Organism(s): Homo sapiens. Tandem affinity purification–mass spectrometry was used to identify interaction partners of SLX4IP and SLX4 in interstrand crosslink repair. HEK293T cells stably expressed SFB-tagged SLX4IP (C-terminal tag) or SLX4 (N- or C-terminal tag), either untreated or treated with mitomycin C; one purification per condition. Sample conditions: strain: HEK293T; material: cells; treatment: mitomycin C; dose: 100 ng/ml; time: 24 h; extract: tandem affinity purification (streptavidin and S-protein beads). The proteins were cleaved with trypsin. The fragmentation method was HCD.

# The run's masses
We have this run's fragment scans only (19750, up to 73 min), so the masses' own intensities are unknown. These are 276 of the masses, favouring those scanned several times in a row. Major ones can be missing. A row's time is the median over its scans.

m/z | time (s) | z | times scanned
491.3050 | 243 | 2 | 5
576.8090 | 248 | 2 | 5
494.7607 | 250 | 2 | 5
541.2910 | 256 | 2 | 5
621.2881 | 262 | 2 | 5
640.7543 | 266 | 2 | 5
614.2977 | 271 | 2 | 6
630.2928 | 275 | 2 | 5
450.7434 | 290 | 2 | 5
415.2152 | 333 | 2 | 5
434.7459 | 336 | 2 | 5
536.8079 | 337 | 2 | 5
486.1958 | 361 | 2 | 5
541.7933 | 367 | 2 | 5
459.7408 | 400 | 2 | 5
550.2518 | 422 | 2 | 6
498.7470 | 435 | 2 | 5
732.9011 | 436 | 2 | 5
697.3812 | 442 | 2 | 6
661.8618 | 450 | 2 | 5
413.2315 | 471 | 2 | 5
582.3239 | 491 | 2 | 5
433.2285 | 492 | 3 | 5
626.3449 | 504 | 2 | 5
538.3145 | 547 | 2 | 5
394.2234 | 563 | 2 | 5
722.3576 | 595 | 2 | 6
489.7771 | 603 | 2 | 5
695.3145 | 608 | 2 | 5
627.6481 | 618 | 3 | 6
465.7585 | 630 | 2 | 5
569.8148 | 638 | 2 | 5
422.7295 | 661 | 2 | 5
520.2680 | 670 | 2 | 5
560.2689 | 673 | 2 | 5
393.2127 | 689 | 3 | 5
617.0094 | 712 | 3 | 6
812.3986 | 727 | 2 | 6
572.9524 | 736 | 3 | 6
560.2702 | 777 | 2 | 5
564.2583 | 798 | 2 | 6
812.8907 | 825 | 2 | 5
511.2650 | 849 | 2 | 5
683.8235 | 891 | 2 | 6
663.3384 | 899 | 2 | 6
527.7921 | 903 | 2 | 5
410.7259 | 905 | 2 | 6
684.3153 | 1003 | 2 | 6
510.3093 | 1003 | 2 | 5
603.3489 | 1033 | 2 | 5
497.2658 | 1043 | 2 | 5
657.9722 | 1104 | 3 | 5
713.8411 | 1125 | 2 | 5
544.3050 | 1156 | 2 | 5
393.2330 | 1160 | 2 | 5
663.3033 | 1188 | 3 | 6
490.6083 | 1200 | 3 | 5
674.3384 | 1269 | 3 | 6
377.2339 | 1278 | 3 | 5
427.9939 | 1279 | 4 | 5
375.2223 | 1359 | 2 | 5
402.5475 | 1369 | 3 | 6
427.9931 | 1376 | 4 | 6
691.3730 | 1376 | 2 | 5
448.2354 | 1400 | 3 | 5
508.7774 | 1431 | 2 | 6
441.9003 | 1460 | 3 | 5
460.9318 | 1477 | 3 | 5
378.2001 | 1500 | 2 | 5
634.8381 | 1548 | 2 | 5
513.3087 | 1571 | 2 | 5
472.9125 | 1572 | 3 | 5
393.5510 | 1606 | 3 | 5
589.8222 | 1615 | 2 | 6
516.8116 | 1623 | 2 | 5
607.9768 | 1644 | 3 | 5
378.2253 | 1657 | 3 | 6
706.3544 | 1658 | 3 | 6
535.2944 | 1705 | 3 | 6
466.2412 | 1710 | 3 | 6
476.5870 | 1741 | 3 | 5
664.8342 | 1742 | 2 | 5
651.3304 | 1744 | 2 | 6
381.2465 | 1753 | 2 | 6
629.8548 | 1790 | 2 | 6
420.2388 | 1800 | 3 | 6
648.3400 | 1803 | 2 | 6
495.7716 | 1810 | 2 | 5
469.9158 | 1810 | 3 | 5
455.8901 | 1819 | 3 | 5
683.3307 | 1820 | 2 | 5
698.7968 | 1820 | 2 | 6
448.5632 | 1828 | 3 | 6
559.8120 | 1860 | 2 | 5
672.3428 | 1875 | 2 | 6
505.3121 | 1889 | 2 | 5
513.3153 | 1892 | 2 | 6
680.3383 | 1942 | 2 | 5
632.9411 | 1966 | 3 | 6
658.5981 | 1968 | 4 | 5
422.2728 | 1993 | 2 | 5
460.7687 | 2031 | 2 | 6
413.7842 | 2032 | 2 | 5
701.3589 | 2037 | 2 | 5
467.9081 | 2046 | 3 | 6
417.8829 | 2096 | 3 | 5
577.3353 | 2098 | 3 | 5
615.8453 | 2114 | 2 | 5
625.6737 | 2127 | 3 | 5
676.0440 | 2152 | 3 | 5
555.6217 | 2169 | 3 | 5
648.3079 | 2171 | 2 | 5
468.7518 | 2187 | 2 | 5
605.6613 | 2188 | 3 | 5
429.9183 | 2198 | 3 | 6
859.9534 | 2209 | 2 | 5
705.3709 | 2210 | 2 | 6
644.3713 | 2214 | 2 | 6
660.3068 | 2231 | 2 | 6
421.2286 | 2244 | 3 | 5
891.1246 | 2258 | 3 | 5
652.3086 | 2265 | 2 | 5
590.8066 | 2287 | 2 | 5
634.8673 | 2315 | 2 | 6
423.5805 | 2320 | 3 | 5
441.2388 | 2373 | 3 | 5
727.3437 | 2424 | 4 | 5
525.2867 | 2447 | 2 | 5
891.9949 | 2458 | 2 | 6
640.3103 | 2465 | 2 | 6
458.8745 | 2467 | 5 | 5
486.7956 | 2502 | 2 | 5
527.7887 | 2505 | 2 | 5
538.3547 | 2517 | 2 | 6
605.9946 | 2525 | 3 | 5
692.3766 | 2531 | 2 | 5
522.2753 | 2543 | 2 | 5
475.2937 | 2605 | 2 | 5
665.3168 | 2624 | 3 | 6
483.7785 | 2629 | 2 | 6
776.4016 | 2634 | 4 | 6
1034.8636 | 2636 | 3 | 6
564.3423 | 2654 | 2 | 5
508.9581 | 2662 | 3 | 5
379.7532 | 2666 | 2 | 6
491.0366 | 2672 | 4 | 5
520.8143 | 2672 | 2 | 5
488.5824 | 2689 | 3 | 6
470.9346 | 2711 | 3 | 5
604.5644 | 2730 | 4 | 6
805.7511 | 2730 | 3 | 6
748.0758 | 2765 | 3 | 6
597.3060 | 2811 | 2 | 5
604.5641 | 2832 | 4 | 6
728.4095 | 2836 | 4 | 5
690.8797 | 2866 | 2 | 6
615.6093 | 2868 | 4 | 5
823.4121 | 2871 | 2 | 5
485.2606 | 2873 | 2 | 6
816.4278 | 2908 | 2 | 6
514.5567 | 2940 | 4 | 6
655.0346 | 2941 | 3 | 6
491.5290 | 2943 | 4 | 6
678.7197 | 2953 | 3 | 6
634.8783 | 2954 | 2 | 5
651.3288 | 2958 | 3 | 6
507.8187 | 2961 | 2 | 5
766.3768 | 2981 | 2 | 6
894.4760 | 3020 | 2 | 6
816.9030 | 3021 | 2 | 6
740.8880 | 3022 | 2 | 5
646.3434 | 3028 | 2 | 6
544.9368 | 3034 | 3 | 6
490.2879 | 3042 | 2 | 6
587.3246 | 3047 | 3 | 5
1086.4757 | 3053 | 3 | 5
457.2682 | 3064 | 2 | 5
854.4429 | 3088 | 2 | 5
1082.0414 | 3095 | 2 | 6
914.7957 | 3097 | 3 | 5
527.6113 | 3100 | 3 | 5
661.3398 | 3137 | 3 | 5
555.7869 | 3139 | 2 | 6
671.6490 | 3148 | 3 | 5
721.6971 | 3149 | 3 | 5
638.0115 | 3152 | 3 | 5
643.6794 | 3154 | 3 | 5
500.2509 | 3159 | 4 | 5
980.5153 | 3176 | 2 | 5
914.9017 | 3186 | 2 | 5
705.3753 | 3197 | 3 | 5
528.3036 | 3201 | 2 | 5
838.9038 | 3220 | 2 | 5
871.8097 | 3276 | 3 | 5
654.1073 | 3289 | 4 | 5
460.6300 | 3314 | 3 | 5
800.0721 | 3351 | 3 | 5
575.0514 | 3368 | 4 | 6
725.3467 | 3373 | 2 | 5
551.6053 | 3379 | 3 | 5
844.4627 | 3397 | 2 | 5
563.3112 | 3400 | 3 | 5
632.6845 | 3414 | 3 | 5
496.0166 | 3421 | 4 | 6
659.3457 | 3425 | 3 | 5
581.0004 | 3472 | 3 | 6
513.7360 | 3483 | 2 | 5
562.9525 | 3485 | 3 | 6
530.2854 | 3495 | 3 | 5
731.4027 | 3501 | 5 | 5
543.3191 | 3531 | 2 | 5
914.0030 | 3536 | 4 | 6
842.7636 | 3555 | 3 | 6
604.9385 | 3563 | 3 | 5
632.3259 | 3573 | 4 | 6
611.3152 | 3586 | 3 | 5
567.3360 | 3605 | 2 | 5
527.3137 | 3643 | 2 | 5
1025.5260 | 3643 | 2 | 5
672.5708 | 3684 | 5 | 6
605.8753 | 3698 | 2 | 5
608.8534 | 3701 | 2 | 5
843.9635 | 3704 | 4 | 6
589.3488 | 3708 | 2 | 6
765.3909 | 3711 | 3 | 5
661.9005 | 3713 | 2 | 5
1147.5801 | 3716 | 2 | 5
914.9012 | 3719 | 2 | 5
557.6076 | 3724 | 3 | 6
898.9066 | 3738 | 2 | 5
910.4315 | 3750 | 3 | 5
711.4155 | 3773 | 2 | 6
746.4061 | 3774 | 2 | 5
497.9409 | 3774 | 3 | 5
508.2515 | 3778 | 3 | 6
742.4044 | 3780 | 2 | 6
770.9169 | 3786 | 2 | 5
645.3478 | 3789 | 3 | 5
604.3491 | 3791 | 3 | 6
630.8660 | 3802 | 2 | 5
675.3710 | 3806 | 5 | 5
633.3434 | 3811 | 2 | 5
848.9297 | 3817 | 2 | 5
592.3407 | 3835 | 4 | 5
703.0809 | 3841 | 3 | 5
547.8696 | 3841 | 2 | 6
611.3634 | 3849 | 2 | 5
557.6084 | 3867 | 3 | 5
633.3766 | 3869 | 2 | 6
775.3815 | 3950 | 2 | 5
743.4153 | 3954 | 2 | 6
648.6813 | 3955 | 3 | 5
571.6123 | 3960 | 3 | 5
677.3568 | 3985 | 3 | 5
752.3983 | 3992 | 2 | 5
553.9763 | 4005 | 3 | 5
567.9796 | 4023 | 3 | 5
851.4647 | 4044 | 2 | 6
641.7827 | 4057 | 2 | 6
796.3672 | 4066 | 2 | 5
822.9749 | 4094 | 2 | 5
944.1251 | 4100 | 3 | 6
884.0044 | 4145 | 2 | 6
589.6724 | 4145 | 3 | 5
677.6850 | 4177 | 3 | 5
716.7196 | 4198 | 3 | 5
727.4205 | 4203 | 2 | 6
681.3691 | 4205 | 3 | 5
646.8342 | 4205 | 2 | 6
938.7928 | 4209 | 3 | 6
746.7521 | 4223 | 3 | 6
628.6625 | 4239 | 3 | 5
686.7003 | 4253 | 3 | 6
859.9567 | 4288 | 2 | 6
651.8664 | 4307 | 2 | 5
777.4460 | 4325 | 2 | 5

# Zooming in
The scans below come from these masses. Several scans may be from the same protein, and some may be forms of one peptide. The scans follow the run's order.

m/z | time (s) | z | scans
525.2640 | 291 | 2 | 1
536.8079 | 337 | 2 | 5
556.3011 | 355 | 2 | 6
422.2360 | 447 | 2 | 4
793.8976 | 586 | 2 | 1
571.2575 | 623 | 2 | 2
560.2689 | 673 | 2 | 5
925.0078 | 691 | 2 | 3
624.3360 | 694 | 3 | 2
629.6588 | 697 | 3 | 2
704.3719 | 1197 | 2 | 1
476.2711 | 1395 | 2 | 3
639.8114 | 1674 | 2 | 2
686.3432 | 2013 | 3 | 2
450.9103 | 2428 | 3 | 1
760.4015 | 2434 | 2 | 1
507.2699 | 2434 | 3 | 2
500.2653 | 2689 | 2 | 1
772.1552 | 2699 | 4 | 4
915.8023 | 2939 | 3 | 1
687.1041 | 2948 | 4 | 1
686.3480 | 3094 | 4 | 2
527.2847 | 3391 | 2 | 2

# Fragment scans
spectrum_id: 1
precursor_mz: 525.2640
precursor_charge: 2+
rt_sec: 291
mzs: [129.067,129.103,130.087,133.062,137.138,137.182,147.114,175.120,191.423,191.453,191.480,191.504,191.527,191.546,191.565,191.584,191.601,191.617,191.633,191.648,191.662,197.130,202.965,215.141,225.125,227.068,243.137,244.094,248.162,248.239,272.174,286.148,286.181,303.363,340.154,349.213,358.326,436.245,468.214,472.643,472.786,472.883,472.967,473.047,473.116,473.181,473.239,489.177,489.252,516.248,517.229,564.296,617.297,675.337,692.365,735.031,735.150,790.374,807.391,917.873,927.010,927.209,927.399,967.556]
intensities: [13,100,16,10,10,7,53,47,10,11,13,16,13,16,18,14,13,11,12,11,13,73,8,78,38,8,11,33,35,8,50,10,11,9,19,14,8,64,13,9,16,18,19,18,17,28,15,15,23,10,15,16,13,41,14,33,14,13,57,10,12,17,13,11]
Fragment annotation:
  147.114 y1 +K
  248.162 y2 +T
  349.213 y3 +T
  436.245 y4 +S
  564.296 y5 +Q
  692.365 y6 +Q
  807.391 y7 +D
  243.137 b2 +EL
  129.103 y1-H2O
  130.087 y1-NH3
  675.337 y6-NH3
  790.374 y7-NH3
  225.125 b2-H2O
  340.154 b3-H2O
  468.214 b4-H2O
  215.141 a2
Proposed sequence: ELDQQSTTK (99%)
From: Cell division cycle 7-related protein kinase (CDC7, O00311)

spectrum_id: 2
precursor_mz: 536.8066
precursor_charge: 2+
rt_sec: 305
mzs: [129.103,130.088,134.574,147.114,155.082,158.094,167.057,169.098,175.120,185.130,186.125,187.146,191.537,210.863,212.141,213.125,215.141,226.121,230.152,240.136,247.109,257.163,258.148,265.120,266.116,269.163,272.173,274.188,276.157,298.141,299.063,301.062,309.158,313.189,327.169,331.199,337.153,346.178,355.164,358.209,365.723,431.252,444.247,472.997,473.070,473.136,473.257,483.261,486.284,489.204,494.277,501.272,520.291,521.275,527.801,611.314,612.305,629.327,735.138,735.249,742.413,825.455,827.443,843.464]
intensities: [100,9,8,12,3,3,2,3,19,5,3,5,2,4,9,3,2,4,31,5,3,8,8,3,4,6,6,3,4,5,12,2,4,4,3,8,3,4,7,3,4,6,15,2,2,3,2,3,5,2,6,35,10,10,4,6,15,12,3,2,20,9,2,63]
Fragment annotation:
  147.114 y1 +K
  276.157 y2 +E
  444.247 y4 +PA
  501.272 y5 +G
  629.327 y6 +Q
  742.413 y7 +L
  843.464 y8 +T
  486.284 y9²⁺ +K
  230.152 b2 +TK
  331.199 b3 +T
  129.103 y1-H2O
  130.088 y1-NH3
  258.148 y2-H2O
  483.261 y5-H2O
  611.314 y6-H2O
  612.305 y6-NH3
  825.455 y8-H2O
  212.141 b2-H2O
  213.125 b2-NH3
  313.189 b3-H2O
  527.801 p-H2O²⁺
  155.082 int(GP)
  169.098 int(PA)
  187.146 int(TL-CO)
  215.141 int(TL)
  226.121 int(GPA)
  298.141 int(PAE)
  355.164 int(GPAE)
Proposed sequence: TKTLQGPAEK (99%)
From: Structure-specific endonuclease subunit SLX4 (SLX4, Q8IY92)

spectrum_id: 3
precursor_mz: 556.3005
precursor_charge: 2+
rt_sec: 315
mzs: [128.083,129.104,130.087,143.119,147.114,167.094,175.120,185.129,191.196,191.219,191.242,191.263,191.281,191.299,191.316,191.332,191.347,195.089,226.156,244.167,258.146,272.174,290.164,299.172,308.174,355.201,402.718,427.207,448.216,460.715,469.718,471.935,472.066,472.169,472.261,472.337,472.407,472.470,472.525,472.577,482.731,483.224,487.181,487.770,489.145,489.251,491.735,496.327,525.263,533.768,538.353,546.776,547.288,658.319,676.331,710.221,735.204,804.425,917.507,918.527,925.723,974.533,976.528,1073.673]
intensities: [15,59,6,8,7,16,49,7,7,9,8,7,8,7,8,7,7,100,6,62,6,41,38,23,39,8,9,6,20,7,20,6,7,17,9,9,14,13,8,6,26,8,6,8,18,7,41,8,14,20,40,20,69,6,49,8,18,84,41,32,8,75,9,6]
Fragment annotation:
  175.120 y1 +R
  448.216 y4 +SGE
  547.288 y5 +V
  676.331 y6 +E
  804.425 y7 +K
  402.718 y7²⁺
  917.507 y8 +I
  974.533 y9 +G
  487.770 y9²⁺
  195.089 b2 +HG
  308.174 b3 +I
  658.319 y6-H2O
  290.164 b3-H2O
  167.094 a2
  258.146 int(KE)
Proposed sequence: HGIKEVSGER (99%)
From: Structure-specific endonuclease subunit SLX4 (SLX4, Q8IY92)

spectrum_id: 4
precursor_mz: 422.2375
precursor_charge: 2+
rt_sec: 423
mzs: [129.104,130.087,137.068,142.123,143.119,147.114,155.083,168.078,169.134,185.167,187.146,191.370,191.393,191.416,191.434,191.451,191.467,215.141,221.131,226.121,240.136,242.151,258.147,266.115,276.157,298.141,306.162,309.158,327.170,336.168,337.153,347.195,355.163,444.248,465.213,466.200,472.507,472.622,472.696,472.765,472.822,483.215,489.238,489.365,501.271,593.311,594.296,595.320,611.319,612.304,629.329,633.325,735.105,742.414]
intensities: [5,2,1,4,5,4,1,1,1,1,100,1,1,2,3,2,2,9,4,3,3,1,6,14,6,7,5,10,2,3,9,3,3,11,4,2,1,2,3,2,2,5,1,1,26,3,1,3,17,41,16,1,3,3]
Compared with scan 2, this peptide measures about 229.14 Da lighter. Shared peaks include scan 2's y1, y2, y4, y5, y6 and y7.
Fragment annotation:
  147.114 y1 +K
  276.157 y2 +E
  347.195 y3 +A
  444.248 y4 +P
  501.271 y5 +G
  629.329 y6 +Q
  742.414 y7 +L
  215.141 b2 +TL
  129.104 y1-H2O
  130.087 y1-NH3
  258.147 y2-H2O
  611.319 y6-H2O
  612.304 y6-NH3
  306.162 y6-H2O²⁺
  187.146 a2
  155.083 int(GP)
  226.121 int(GPA)
  242.151 int(LQ)
  298.141 int(PAE)
  355.163 int(GPAE)
Proposed sequence: TLQGPAEK (99%)
From: Structure-specific endonuclease subunit SLX4 (SLX4, Q8IY92)

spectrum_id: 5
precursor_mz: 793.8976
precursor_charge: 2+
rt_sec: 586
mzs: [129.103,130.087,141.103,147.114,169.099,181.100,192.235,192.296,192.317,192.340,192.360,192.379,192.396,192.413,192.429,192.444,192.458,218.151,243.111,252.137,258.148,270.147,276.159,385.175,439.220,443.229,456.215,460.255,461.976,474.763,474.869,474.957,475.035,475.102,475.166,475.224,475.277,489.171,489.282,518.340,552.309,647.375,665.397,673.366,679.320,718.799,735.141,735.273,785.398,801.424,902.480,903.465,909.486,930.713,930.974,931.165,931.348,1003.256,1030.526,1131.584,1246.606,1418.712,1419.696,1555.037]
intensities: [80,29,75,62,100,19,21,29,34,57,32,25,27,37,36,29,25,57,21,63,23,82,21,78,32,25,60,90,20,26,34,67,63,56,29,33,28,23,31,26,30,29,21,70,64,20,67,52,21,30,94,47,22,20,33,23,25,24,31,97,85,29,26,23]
Fragment annotation:
  147.114 y1 +K
  218.151 y2 +A
  460.255 y4 +NQ
  673.366 y6 +NV
  801.424 y7 +Q
  902.480 y8 +T
  1030.526 y9 +Q
  1131.584 y10 +T
  1246.606 y11 +D
  1418.712 y13 +TA
  169.099 b2 +AP
  270.147 b3 +T
  456.215 b5 +AD
  129.103 y1-H2O
  130.087 y1-NH3
  443.229 y4-NH3
  252.137 b3-H2O
  141.103 a2
  785.398 p-NH3²⁺
  243.111 int(QN)
  385.175 int(PTAD)
Proposed sequence: APTADTQTQNVNQAK (99%)
From: Melanoma-associated antigen D1 (MAGED1, Q9Y5V3)

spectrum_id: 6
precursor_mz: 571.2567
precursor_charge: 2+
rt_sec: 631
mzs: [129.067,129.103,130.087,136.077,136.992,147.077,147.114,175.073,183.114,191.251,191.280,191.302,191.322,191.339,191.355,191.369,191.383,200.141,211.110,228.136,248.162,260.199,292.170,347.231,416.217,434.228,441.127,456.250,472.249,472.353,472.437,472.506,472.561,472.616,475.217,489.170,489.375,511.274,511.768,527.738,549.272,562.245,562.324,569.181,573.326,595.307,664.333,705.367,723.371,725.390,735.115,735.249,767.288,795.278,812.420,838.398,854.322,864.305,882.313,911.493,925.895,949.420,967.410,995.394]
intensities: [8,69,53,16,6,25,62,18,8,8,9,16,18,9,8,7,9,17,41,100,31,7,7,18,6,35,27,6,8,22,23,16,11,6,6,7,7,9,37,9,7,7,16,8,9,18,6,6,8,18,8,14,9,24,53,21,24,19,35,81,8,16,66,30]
Fragment annotation:
  147.114 y1 +K
  260.199 y2 +L
  347.231 y3 +S
  573.326 y5 +PE
  838.398 y7 +D(+21.98)Q
  527.738 y9²⁺ +SE
  175.073 b2 +SS
  441.127 b4 +ED(+21.98)
  569.181 b5 +Q
  795.278 b7 +PE
  882.313 b8 +S
  995.394 b9 +L
  129.103 y1-H2O
  130.087 y1-NH3
  949.420 y8-H2O
  475.217 y8-H2O²⁺
  864.305 b8-H2O
  147.077 a2
  767.288 a7
  854.322 a8
  562.245 p-H2O²⁺
Proposed sequence: SSEDQPESLK + a sodium ion in place of a proton (+21.982 Da) (site open) (90%)
From: Structure-specific endonuclease subunit SLX4 (SLX4, Q8IY92)

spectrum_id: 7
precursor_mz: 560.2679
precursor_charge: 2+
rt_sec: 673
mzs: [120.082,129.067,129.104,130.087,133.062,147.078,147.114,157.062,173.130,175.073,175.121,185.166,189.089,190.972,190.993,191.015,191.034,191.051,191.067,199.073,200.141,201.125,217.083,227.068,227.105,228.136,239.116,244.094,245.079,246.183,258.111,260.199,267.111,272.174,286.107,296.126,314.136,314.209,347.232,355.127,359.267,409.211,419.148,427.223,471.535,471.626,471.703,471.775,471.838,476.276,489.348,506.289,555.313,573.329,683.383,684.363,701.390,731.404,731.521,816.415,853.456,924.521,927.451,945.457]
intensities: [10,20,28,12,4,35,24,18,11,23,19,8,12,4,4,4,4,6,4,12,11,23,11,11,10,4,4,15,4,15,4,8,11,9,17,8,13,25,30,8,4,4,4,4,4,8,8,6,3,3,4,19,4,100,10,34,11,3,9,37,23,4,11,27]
Against scan 6, the neutral mass is about 21.98 Da lighter. Shared peaks include scan 6's b2, y1, y2, y3 and y5. Moved by the same mass: scan 6's b4 to 419.148, y7 to 816.415.
Fragment annotation:
  147.114 y1 +K
  260.199 y2 +L
  347.232 y3 +S
  476.276 y4 +E
  573.329 y5 +P
  701.390 y6 +Q
  816.415 y7 +D
  945.457 y8 +E
  175.073 b2 +SS
  419.148 b4 +ED
  129.104 y1-H2O
  130.087 y1-NH3
  555.313 y5-H2O
  683.383 y6-H2O
  684.363 y6-NH3
  927.451 y8-H2O
  157.062 b2-H2O
  286.107 b3-H2O
  147.078 a2
  173.130 int(SL-CO)
  189.089 int(SE-CO)
  199.073 int(SE-H2O)
  201.125 int(SL)
  217.083 int(SE)
  227.068 int(ED-H2O)
  227.105 int(PE)
  244.094 int(DQ)
  245.079 int(ED)
  296.126 int(PES-H2O)
  314.136 int(PES)
  427.223 int(PESL)
Proposed sequence: SSEDQPESLK (99%)
From: Structure-specific endonuclease subunit SLX4 (SLX4, Q8IY92)

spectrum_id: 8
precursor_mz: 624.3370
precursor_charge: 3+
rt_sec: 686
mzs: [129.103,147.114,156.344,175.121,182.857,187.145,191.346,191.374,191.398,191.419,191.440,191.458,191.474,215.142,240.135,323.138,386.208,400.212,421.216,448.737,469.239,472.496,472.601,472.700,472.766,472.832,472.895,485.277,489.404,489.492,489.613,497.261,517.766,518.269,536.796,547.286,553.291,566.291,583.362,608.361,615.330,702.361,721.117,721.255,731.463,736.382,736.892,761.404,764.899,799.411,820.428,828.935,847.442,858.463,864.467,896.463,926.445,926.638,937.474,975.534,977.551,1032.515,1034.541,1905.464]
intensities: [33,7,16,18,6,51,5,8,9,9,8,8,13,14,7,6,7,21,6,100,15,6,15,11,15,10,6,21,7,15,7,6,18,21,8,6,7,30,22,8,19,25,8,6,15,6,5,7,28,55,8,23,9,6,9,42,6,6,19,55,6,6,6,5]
Fragment annotation:
  175.121 y1 +R
  615.330 y6
  702.361 y7 +S
  799.411 y8 +P
  400.212 y8²⁺
  896.463 y9 +P
  448.737 y9²⁺
  736.382 y14²⁺
  828.935 y16²⁺ +QG
  215.142 b2 +TL
  847.442 b8
  975.534 b9 +K
  536.796 b10²⁺ +P
  764.899 b15²⁺
  820.428 y16-NH3²⁺
  187.145 a2
Proposed sequence: TLQGPAEKKPPSGSQAPR with a sodium ion in place of a proton (+21.982 Da); the site is not settled (90%)
From: Structure-specific endonuclease subunit SLX4 (SLX4, Q8IY92)

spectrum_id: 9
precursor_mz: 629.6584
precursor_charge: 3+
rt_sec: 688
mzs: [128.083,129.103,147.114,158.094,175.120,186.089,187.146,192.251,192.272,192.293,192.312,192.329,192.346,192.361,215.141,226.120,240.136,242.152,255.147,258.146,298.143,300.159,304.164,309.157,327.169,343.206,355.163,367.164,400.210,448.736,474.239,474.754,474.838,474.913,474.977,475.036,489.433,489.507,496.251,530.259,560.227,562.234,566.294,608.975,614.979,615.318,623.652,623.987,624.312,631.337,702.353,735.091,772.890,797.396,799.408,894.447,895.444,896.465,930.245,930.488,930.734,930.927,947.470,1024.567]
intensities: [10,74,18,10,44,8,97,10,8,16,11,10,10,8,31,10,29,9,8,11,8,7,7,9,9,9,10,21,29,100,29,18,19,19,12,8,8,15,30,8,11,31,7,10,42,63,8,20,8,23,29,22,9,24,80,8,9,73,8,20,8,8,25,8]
Relative to scan 8, this peptide measures about 15.96 Da heavier. Shared peaks include scan 8's b2, y1, y6, y7, y8, y8²⁺, y9 and y9²⁺.
Fragment annotation:
  175.120 y1 +R
  343.206 y3 +AP
  615.318 y6 +GSQ
  702.353 y7 +S
  799.408 y8 +P
  400.210 y8²⁺
  896.465 y9 +P
  448.736 y9²⁺
  1024.567 y10 +K
  772.890 y15²⁺
  215.141 b2 +TL
  496.251 b9²⁺
  158.094 y1-NH3
  255.147 y2-NH3
  187.146 a2
  623.652 p-H2O³⁺
  623.987 p-NH3³⁺
  186.089 int(QG)
  226.120 int(GPA)
  242.152 int(LQ)
Proposed sequence: TLQGPAEKKPPSGSQAPR plus a calcium ion in place of two protons (+37.947 Da), site not determined (90%)
From: Structure-specific endonuclease subunit SLX4 (SLX4, Q8IY92)

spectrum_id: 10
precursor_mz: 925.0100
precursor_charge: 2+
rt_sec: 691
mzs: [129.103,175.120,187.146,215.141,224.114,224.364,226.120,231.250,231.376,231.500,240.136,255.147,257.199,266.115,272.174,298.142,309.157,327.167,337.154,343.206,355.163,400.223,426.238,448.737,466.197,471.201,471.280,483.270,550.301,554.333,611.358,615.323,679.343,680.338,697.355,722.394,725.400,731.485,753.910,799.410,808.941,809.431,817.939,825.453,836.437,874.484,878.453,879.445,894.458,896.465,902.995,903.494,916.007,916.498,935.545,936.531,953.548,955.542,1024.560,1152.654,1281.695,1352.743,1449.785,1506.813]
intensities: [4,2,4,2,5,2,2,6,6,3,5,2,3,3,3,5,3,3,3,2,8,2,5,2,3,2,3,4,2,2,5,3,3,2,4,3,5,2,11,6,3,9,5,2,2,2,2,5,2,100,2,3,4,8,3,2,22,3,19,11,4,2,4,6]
Compared with scan 8, this peptide measures about 21.98 Da lighter. The peaks in common include scan 8's b2, y1, y6, y8, y9 and y9²⁺. Shifted by that mass, divided by the ion's charge: scan 8's b8 to 825.453, b9 to 953.548, b15²⁺ to 753.910, y14²⁺ to 725.400, y16²⁺ to 817.939.
Fragment annotation:
  175.120 y1 +R
  272.174 y2 +P
  343.206 y3 +A
  615.323 y6 +GSQ
  799.410 y8 +PS
  896.465 y9 +P
  448.737 y9²⁺
  1024.560 y10 +K
  1152.654 y11 +K
  1281.695 y12 +E
  1352.743 y13 +A
  1449.785 y14 +P
  725.400 y14²⁺
  817.939 y16²⁺ +QG
  874.484 y17²⁺ +L
  215.141 b2 +TL
  400.223 b4 +QG
  697.355 b7 +PAE
  825.453 b8 +K
  953.548 b9 +K
  1506.813 b15
  753.910 b15²⁺
  255.147 y2-NH3
  878.453 y9-H2O
  879.445 y9-NH3
  808.941 y16-H2O²⁺
  809.431 y16-NH3²⁺
  550.301 b6-H2O
  679.343 b7-H2O
  680.338 b7-NH3
  935.545 b9-H2O
  936.531 b9-NH3
  187.146 a2
  916.007 p-H2O²⁺
  916.498 p-NH3²⁺
  226.120 int(GPA)
  257.199 int(KK)
  298.142 int(PAE)
  355.163 int(GPAE)
  426.238 int(PAEK)
  554.333 int(PAEKK)
Proposed sequence: TLQGPAEKKPPSGSQAPR (99%)
From: Structure-specific endonuclease subunit SLX4 (SLX4, Q8IY92)

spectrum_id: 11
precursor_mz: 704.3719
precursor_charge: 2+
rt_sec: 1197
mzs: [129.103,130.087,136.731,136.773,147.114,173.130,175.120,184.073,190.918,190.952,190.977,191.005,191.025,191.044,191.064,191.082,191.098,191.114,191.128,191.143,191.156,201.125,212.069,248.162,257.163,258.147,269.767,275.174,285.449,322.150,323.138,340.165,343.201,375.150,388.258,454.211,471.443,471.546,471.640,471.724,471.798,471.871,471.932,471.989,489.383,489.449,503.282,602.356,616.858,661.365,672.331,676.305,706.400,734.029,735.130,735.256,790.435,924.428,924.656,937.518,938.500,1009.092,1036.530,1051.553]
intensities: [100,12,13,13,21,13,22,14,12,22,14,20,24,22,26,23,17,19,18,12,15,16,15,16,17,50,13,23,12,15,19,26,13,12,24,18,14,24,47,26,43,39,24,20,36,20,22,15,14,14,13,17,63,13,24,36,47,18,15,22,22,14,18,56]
Fragment annotation:
  147.114 y1 +K
  275.174 y2 +Q
  388.258 y3 +I
  503.282 y4 +D
  602.356 y5 +V
  790.435 y7 +ST
  1051.553 y9 +NF
  129.103 y1-H2O
  130.087 y1-NH3
  257.163 y2-H2O
  258.147 y2-NH3
  343.201 y6-H2O²⁺
  212.069 b2-NH3
  340.165 b3-NH3
  454.211 b4-NH3
Proposed sequence: NNKNFSTVDIQK (99%)
From: DNA mismatch repair protein Msh2 (MSH2, P43246)

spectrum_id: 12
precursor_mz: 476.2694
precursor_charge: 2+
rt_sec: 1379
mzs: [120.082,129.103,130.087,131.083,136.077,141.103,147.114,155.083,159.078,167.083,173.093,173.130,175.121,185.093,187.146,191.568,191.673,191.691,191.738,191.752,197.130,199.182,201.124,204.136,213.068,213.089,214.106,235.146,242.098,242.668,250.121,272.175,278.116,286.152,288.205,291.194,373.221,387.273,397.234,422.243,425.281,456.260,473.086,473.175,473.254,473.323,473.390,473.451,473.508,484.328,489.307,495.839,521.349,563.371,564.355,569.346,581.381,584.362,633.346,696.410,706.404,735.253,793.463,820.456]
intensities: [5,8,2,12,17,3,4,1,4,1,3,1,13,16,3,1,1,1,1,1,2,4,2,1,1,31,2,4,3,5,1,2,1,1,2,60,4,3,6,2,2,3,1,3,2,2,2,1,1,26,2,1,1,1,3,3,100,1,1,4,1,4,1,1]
Fragment annotation:
  175.121 y1 +R
  288.205 y2 +L
  387.273 y3 +V
  484.328 y4 +P
  242.668 y4²⁺
  581.381 y5 +P
  291.194 y5²⁺
  696.410 y6 +D
  793.463 y7 +P
  397.234 y7²⁺
  159.078 b2 +SA
  564.355 y5-NH3
  131.083 a2
  185.093 int(PD-CO)
  197.130 int(PV)
  213.089 int(PD)
Proposed sequence: SAPDPPVLR (99%)
From: Structure-specific endonuclease subunit SLX4 (SLX4, Q8IY92)

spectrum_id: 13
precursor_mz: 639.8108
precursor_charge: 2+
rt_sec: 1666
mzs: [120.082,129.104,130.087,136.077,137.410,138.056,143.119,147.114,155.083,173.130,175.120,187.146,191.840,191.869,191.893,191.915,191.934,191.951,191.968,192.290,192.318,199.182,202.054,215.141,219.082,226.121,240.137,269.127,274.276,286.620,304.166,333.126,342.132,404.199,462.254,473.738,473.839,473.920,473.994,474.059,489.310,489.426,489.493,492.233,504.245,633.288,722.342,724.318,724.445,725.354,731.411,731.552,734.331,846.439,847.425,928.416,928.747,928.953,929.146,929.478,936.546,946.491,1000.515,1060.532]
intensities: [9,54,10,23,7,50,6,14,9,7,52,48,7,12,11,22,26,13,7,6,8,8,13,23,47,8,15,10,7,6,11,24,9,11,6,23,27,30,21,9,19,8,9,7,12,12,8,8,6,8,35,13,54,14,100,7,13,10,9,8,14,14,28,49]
Fragment annotation:
  175.120 y1 +R
  304.166 y2 +E
  504.245 y4 +AE
  633.288 y5 +E
  734.331 y6 +T
  847.425 y7 +L
  946.491 y8 +V
  1060.532 y9 +N
  219.082 b2 +AM(+15.99)
  333.126 b3 +N
  155.083 b2-CH4SO
  269.127 b3-CH4SO
Proposed sequence: AM(+15.99)NVLTEAEER (99%)
From: Structural maintenance of chromosomes protein 2 (SMC2, O95347)

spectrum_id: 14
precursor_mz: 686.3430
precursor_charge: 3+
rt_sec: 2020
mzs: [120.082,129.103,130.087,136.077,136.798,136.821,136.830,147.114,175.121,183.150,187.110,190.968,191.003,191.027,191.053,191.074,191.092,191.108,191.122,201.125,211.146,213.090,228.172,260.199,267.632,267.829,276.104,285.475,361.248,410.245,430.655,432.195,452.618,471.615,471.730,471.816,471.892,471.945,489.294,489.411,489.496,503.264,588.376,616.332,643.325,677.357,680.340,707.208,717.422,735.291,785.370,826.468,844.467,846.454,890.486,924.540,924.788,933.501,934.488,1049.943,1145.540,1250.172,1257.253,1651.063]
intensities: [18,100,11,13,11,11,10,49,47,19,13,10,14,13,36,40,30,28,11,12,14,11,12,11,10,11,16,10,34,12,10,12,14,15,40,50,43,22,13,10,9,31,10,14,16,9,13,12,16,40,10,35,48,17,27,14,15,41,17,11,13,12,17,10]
Fragment annotation:
  147.114 y1 +K
  260.199 y2 +I
  361.248 y3 +T
  588.376 y5 +NI
  717.422 y6 +E
  846.454 y7 +E
  933.501 y8 +S
  228.172 b2 +VK
  503.264 b4 +QM(+15.99)
  129.103 y1-H2O
  130.087 y1-NH3
  211.146 b2-NH3
  680.340 p-H2O³⁺
  120.082 imm. F
Proposed sequence: VKQM(+15.99)PFTEM(+15.99)SEENITIK (99%)
From: DNA mismatch repair protein Msh2 (MSH2, P43246)

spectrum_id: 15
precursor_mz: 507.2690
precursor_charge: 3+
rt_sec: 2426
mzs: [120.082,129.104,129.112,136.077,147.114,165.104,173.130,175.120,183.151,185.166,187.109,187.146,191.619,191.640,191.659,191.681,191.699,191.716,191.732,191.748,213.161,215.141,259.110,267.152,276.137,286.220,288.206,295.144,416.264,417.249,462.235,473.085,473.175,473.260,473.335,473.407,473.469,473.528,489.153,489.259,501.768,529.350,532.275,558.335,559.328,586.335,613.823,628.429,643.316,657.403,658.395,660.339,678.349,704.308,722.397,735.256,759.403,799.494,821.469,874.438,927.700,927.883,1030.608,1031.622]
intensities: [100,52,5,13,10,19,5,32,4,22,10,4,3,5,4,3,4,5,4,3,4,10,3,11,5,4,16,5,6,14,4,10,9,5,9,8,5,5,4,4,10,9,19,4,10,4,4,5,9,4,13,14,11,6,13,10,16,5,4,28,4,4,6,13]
Fragment annotation:
  175.120 y1 +R
  288.206 y2 +L
  417.249 y3 +E
  532.275 y4 +D
  660.339 y5 +Q
  759.403 y6 +V
  874.438 y7 +D
  501.768 y8²⁺ +K
  276.137 b2 +FQ
  643.316 y5-NH3
  613.823 y10-H2O²⁺
  678.349 y11-NH3²⁺
  259.110 b2-NH3
  120.082 imm. F
Proposed sequence: FQELKDVQDELR (99%)
From: Structural maintenance of chromosomes protein 2 (SMC2, O95347)

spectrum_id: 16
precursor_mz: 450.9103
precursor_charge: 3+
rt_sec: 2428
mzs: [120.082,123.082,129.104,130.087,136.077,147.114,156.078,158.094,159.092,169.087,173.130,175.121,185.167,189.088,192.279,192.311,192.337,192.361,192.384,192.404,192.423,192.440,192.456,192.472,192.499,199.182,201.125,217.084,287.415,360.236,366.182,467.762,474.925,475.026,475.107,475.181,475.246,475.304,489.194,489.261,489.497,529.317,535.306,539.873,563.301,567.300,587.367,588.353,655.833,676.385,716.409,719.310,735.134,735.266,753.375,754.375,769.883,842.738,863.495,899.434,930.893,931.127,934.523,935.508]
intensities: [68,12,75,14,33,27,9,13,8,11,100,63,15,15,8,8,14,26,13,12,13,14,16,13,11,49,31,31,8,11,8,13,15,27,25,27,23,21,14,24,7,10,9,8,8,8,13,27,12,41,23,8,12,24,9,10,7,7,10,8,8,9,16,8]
Fragment annotation:
  175.121 y1 +R
  360.236 y3 +GK
  587.367 y5 +NL
  716.409 y6 +E
  934.523 y8 +AF
  467.762 y8²⁺
  201.125 b2 +SL
  158.094 y1-NH3
  173.130 a2
  120.082 imm. F
Proposed sequence: SLSEAFENLGKR (99%)
From: Holliday junction recognition protein (HJURP, Q8NCD3)

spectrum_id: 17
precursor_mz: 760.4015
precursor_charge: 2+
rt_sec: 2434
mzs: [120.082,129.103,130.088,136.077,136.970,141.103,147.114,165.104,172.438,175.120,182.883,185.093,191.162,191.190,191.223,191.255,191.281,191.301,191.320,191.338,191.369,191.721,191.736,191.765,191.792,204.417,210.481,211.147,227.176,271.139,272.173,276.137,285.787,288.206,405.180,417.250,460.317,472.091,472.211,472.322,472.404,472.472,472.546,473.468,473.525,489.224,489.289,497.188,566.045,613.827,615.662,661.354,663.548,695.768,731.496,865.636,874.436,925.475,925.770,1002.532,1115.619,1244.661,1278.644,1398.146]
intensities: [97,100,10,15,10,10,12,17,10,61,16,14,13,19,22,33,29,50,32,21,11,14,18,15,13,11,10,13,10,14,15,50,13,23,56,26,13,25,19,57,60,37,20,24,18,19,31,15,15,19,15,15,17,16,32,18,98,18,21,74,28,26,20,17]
Same neutral mass as scan 15, in a different charge state and at about the same time. Recurring here: scan 15's b2, y1, y2, y3 and y7.
Fragment annotation:
  175.120 y1 +R
  288.206 y2 +L
  417.250 y3 +E
  874.436 y7
  1002.532 y8 +K
  1115.619 y9 +L
  1244.661 y10 +E
  276.137 b2 +FQ
  405.180 b3 +E
  613.827 y10-H2O²⁺
  472.211 int(VQDE)
  120.082 imm. F
Proposed sequence: FQELKDVQDELR (99%)
From: Structural maintenance of chromosomes protein 2 (SMC2, O95347)

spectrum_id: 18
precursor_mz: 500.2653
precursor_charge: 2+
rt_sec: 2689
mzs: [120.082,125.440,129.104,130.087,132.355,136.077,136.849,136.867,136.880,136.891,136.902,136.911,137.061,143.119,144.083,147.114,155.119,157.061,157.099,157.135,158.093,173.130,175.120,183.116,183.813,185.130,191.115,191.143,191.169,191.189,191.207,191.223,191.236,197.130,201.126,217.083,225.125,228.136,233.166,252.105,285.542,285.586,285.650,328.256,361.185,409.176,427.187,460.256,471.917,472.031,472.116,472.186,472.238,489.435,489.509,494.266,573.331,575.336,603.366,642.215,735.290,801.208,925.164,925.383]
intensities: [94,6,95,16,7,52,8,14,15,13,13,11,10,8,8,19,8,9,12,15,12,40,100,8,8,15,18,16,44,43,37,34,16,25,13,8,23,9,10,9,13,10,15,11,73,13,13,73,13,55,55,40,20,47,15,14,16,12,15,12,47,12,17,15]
Fragment annotation:
  175.120 y1 +R
  361.185 y3 +GE
  460.256 y4 +V
  225.125 b2 +(-17.03)-QL
  427.187 b4 +DS
  158.093 y1-NH3
  409.176 b4-H2O
  197.130 a2
Proposed sequence: (-17.03)-QLDSIVGER (75%); anything else (25%)
From: Keratin, type II cytoskeletal 5 (KRT5, P13647) (or a close relative), a common contaminant, if the peptide is right

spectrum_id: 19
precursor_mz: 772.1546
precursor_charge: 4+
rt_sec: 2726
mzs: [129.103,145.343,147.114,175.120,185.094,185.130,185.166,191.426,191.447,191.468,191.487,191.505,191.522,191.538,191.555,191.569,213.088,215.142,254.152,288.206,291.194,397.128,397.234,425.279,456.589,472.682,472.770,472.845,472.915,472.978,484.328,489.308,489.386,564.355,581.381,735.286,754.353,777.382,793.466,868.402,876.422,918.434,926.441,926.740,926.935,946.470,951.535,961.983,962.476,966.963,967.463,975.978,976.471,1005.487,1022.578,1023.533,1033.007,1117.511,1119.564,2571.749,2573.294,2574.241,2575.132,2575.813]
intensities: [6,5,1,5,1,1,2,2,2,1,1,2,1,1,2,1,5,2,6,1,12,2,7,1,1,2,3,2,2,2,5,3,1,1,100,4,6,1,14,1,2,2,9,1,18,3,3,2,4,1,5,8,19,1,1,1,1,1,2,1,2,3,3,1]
Fragment annotation:
  175.120 y1 +R
  288.206 y2 +L
  484.328 y4 +PV
  581.381 y5 +P
  291.194 y5²⁺
  793.466 y7 +PD
  397.234 y7²⁺
  951.535 y9 +SA
  1022.578 y10 +A
  946.470 b8
  926.441 b18²⁺
  975.978 b19²⁺ +V
  564.355 y5-NH3
  966.963 b19-H2O²⁺
  967.463 b19-NH3²⁺
  185.094 int(PD-CO)
  185.130 int(LA)
  213.088 int(PD)
  926.935 b18²⁺ isotope
Proposed sequence: VTKW(+15.99)QASEPAHSVNGEGGVLASAPDPPVLR (35%); anything else (65%)
From: Structure-specific endonuclease subunit SLX4 (SLX4, Q8IY92), if the peptide is right

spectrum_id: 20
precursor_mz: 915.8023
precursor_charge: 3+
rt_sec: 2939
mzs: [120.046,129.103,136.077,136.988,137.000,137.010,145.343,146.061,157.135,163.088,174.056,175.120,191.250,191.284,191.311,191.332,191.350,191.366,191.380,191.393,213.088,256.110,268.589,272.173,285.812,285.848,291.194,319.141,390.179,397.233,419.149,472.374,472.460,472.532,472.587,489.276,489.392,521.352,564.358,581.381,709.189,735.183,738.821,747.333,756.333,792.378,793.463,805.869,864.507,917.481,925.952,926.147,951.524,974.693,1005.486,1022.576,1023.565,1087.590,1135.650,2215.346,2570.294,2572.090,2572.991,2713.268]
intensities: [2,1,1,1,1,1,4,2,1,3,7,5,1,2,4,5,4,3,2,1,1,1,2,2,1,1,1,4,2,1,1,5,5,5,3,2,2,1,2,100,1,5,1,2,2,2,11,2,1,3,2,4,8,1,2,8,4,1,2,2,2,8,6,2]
Fragment annotation:
  175.120 y1 +R
  581.381 y5
  291.194 y5²⁺
  793.463 y7 +PD
  397.233 y7²⁺
  864.507 y8 +A
  951.524 y9 +S
  1022.576 y10 +A
  1135.650 y11 +L
  319.141 b2 +W(+3.99)Q
  390.179 b3 +A
  756.333 b15²⁺
  805.869 b16²⁺ +V
  564.358 y5-NH3
  747.333 b15-H2O²⁺
  163.088 a1
  213.088 int(PD)
Proposed sequence: W(+3.99)QASEPAHSVNGEGGVLASAPDPPVLR (40%); anything else (60%)
From: Structure-specific endonuclease subunit SLX4 (SLX4, Q8IY92), if the peptide is right

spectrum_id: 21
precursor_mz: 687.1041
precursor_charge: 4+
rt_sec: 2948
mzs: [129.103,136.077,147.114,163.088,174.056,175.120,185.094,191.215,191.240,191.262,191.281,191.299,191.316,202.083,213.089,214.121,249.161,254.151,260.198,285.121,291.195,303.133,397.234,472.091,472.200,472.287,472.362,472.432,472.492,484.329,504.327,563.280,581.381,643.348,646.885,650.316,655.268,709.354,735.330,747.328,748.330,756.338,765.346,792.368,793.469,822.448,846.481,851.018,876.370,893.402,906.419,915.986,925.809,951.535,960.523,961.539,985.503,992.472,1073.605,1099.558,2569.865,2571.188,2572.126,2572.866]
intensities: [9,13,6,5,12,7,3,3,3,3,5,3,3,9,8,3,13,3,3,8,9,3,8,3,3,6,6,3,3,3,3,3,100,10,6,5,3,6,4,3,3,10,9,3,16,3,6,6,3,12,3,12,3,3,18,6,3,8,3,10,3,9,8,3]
Fragment annotation:
  175.120 y1 +R
  484.329 y4 +PVL
  581.381 y5 +P
  291.195 y5²⁺
  793.469 y7 +PD
  397.234 y7²⁺
  951.535 y9 +SA
  756.338 b15²⁺
  893.402 b8-H2O
  747.328 b15-H2O²⁺
  163.088 a1
  214.121 int(GGV)
Proposed sequence: W(+3.99)QASEPAHSVNGEGGVLASAPDPPVLR (35%); anything else (65%)
From: Structure-specific endonuclease subunit SLX4 (SLX4, Q8IY92), if the peptide is right

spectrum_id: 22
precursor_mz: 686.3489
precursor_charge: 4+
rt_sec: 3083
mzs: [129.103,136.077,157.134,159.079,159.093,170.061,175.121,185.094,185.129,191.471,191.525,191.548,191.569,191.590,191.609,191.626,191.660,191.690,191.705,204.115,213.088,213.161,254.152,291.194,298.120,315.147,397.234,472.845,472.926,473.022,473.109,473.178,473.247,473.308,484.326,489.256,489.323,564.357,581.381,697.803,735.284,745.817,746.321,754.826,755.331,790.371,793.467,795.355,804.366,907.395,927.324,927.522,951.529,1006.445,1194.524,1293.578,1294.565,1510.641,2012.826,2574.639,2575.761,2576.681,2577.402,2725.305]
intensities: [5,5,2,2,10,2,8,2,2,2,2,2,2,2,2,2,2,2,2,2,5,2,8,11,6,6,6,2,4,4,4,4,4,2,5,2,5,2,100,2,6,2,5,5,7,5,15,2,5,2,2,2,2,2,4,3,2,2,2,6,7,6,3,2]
Against scan 12, the neutral mass is about 1790.84 Da heavier. Recurring here: scan 12's y1, y4, y5, y5²⁺, y7 and y7²⁺.
Fragment annotation:
  175.121 y1 +R
  484.326 y4 +PVL
  581.381 y5 +P
  291.194 y5²⁺
  793.467 y7 +PD
  397.234 y7²⁺
  951.529 y9 +SA
  315.147 b2 +WQ
  697.803 b13²⁺
  754.826 b15²⁺ +GG
  804.366 b16²⁺ +V
  564.357 y5-NH3
  298.120 b2-NH3
  745.817 b15-H2O²⁺
  746.321 b15-NH3²⁺
  795.355 b16-H2O²⁺
  157.134 int(LA-CO)
  159.079 int(AS)
  185.094 int(PD-CO)
  185.129 int(LA)
  213.088 int(PD)
  213.161 int(VL)
  159.093 imm. W
  755.331 b15²⁺ isotope
Proposed sequence: WQASEPAHSVN(+0.98)GEGGVLASAPDPPVLR (80%); anything else (20%)
From: Structure-specific endonuclease subunit SLX4 (SLX4, Q8IY92), if the peptide is right

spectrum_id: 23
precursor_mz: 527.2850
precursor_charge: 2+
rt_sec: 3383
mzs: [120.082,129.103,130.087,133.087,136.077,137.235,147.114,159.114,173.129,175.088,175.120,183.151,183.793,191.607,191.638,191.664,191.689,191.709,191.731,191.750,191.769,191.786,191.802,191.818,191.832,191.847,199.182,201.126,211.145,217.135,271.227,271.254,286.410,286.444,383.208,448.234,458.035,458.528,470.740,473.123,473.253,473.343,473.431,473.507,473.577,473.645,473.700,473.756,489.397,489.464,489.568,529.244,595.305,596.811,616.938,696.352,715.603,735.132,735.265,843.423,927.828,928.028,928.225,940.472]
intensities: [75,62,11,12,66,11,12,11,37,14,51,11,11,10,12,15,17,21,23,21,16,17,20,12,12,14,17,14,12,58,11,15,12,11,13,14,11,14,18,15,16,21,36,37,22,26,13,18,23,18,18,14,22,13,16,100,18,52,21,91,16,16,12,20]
Fragment annotation:
  175.120 y1 +R
  448.234 y3 +W(+15.99)A
  595.305 y4 +F
  696.352 y5 +T
  843.423 y6 +F
  940.472 y7 +P
  470.740 y7²⁺
  211.145 b2 +IP
  183.151 a2
  120.082 imm. F
Proposed sequence: IPFTFW(+15.99)AR (75%); anything else (25%)
From: Melanoma-associated antigen D1 (MAGED1, Q9Y5V3), if the peptide is right

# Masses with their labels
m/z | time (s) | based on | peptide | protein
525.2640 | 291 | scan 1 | ELDQQSTTK | CDC7
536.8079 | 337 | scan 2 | TKTLQGPAEK | SLX4
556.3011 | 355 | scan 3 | HGIKEVSGER | SLX4
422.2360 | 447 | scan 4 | TLQGPAEK | SLX4
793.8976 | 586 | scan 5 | APTADTQTQNVNQAK | MAGED1
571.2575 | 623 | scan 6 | SSEDQPESLK with a sodium ion in place of a proton (+21.982 Da); the site is not settled | SLX4
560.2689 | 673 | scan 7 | SSEDQPESLK | SLX4
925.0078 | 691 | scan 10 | TLQGPAEKKPPSGSQAPR | SLX4
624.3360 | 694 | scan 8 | TLQGPAEKKPPSGSQAPR with a sodium ion in place of a proton (+21.982 Da); the site is not settled | SLX4
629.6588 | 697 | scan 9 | TLQGPAEKKPPSGSQAPR with a calcium ion in place of two protons (+37.947 Da); the site is not settled | SLX4
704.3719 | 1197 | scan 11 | NNKNFSTVDIQK | MSH2
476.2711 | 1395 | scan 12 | SAPDPPVLR | SLX4
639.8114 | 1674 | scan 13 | AM(+15.99)NVLTEAEER | SMC2
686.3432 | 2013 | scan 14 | VKQM(+15.99)PFTEM(+15.99)SEENITIK | MSH2
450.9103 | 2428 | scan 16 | SLSEAFENLGKR | HJURP
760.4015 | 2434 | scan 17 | FQELKDVQDELR | SMC2
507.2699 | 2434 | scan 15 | FQELKDVQDELR | SMC2
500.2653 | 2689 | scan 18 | (-17.03)-QLDSIVGER (uncertain) | KRT5 (or a close relative), a contaminant, if the peptide is right
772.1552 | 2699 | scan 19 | VTKW(+15.99)QASEPAHSVNGEGGVLASAPDPPVLR (only a guess) | SLX4, if the peptide is right
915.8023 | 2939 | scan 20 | W(+3.99)QASEPAHSVNGEGGVLASAPDPPVLR (only a guess) | SLX4, if the peptide is right
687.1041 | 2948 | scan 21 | W(+3.99)QASEPAHSVNGEGGVLASAPDPPVLR (only a guess) | SLX4, if the peptide is right
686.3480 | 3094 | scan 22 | WQASEPAHSVN(+0.98)GEGGVLASAPDPPVLR (uncertain) | SLX4, if the peptide is right
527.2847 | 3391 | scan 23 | IPFTFW(+15.99)AR (uncertain) | MAGED1, if the peptide is right

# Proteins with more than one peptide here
- Scans 2, 3, 4, 6, 7, 8, 9, 10 and 12: 6 peptides of Structure-specific endonuclease subunit SLX4 (SLX4, Q8IY92). These scans cover residues 30-39, 65-74, 100-119 and 146-154 of its 1834 residues. Scans 19, 20, 21 and 22 may belong here too.
- Scans 11 and 14: 2 peptides of DNA mismatch repair protein Msh2 (MSH2, P43246). These scans cover residues 535-546 and 891-907 of its 934 residues.
- Scans 13, 15 and 17: 2 peptides of Structural maintenance of chromosomes protein 2 (SMC2, O95347). These scans cover residues 678-689 and 987-997 of its 1197 residues.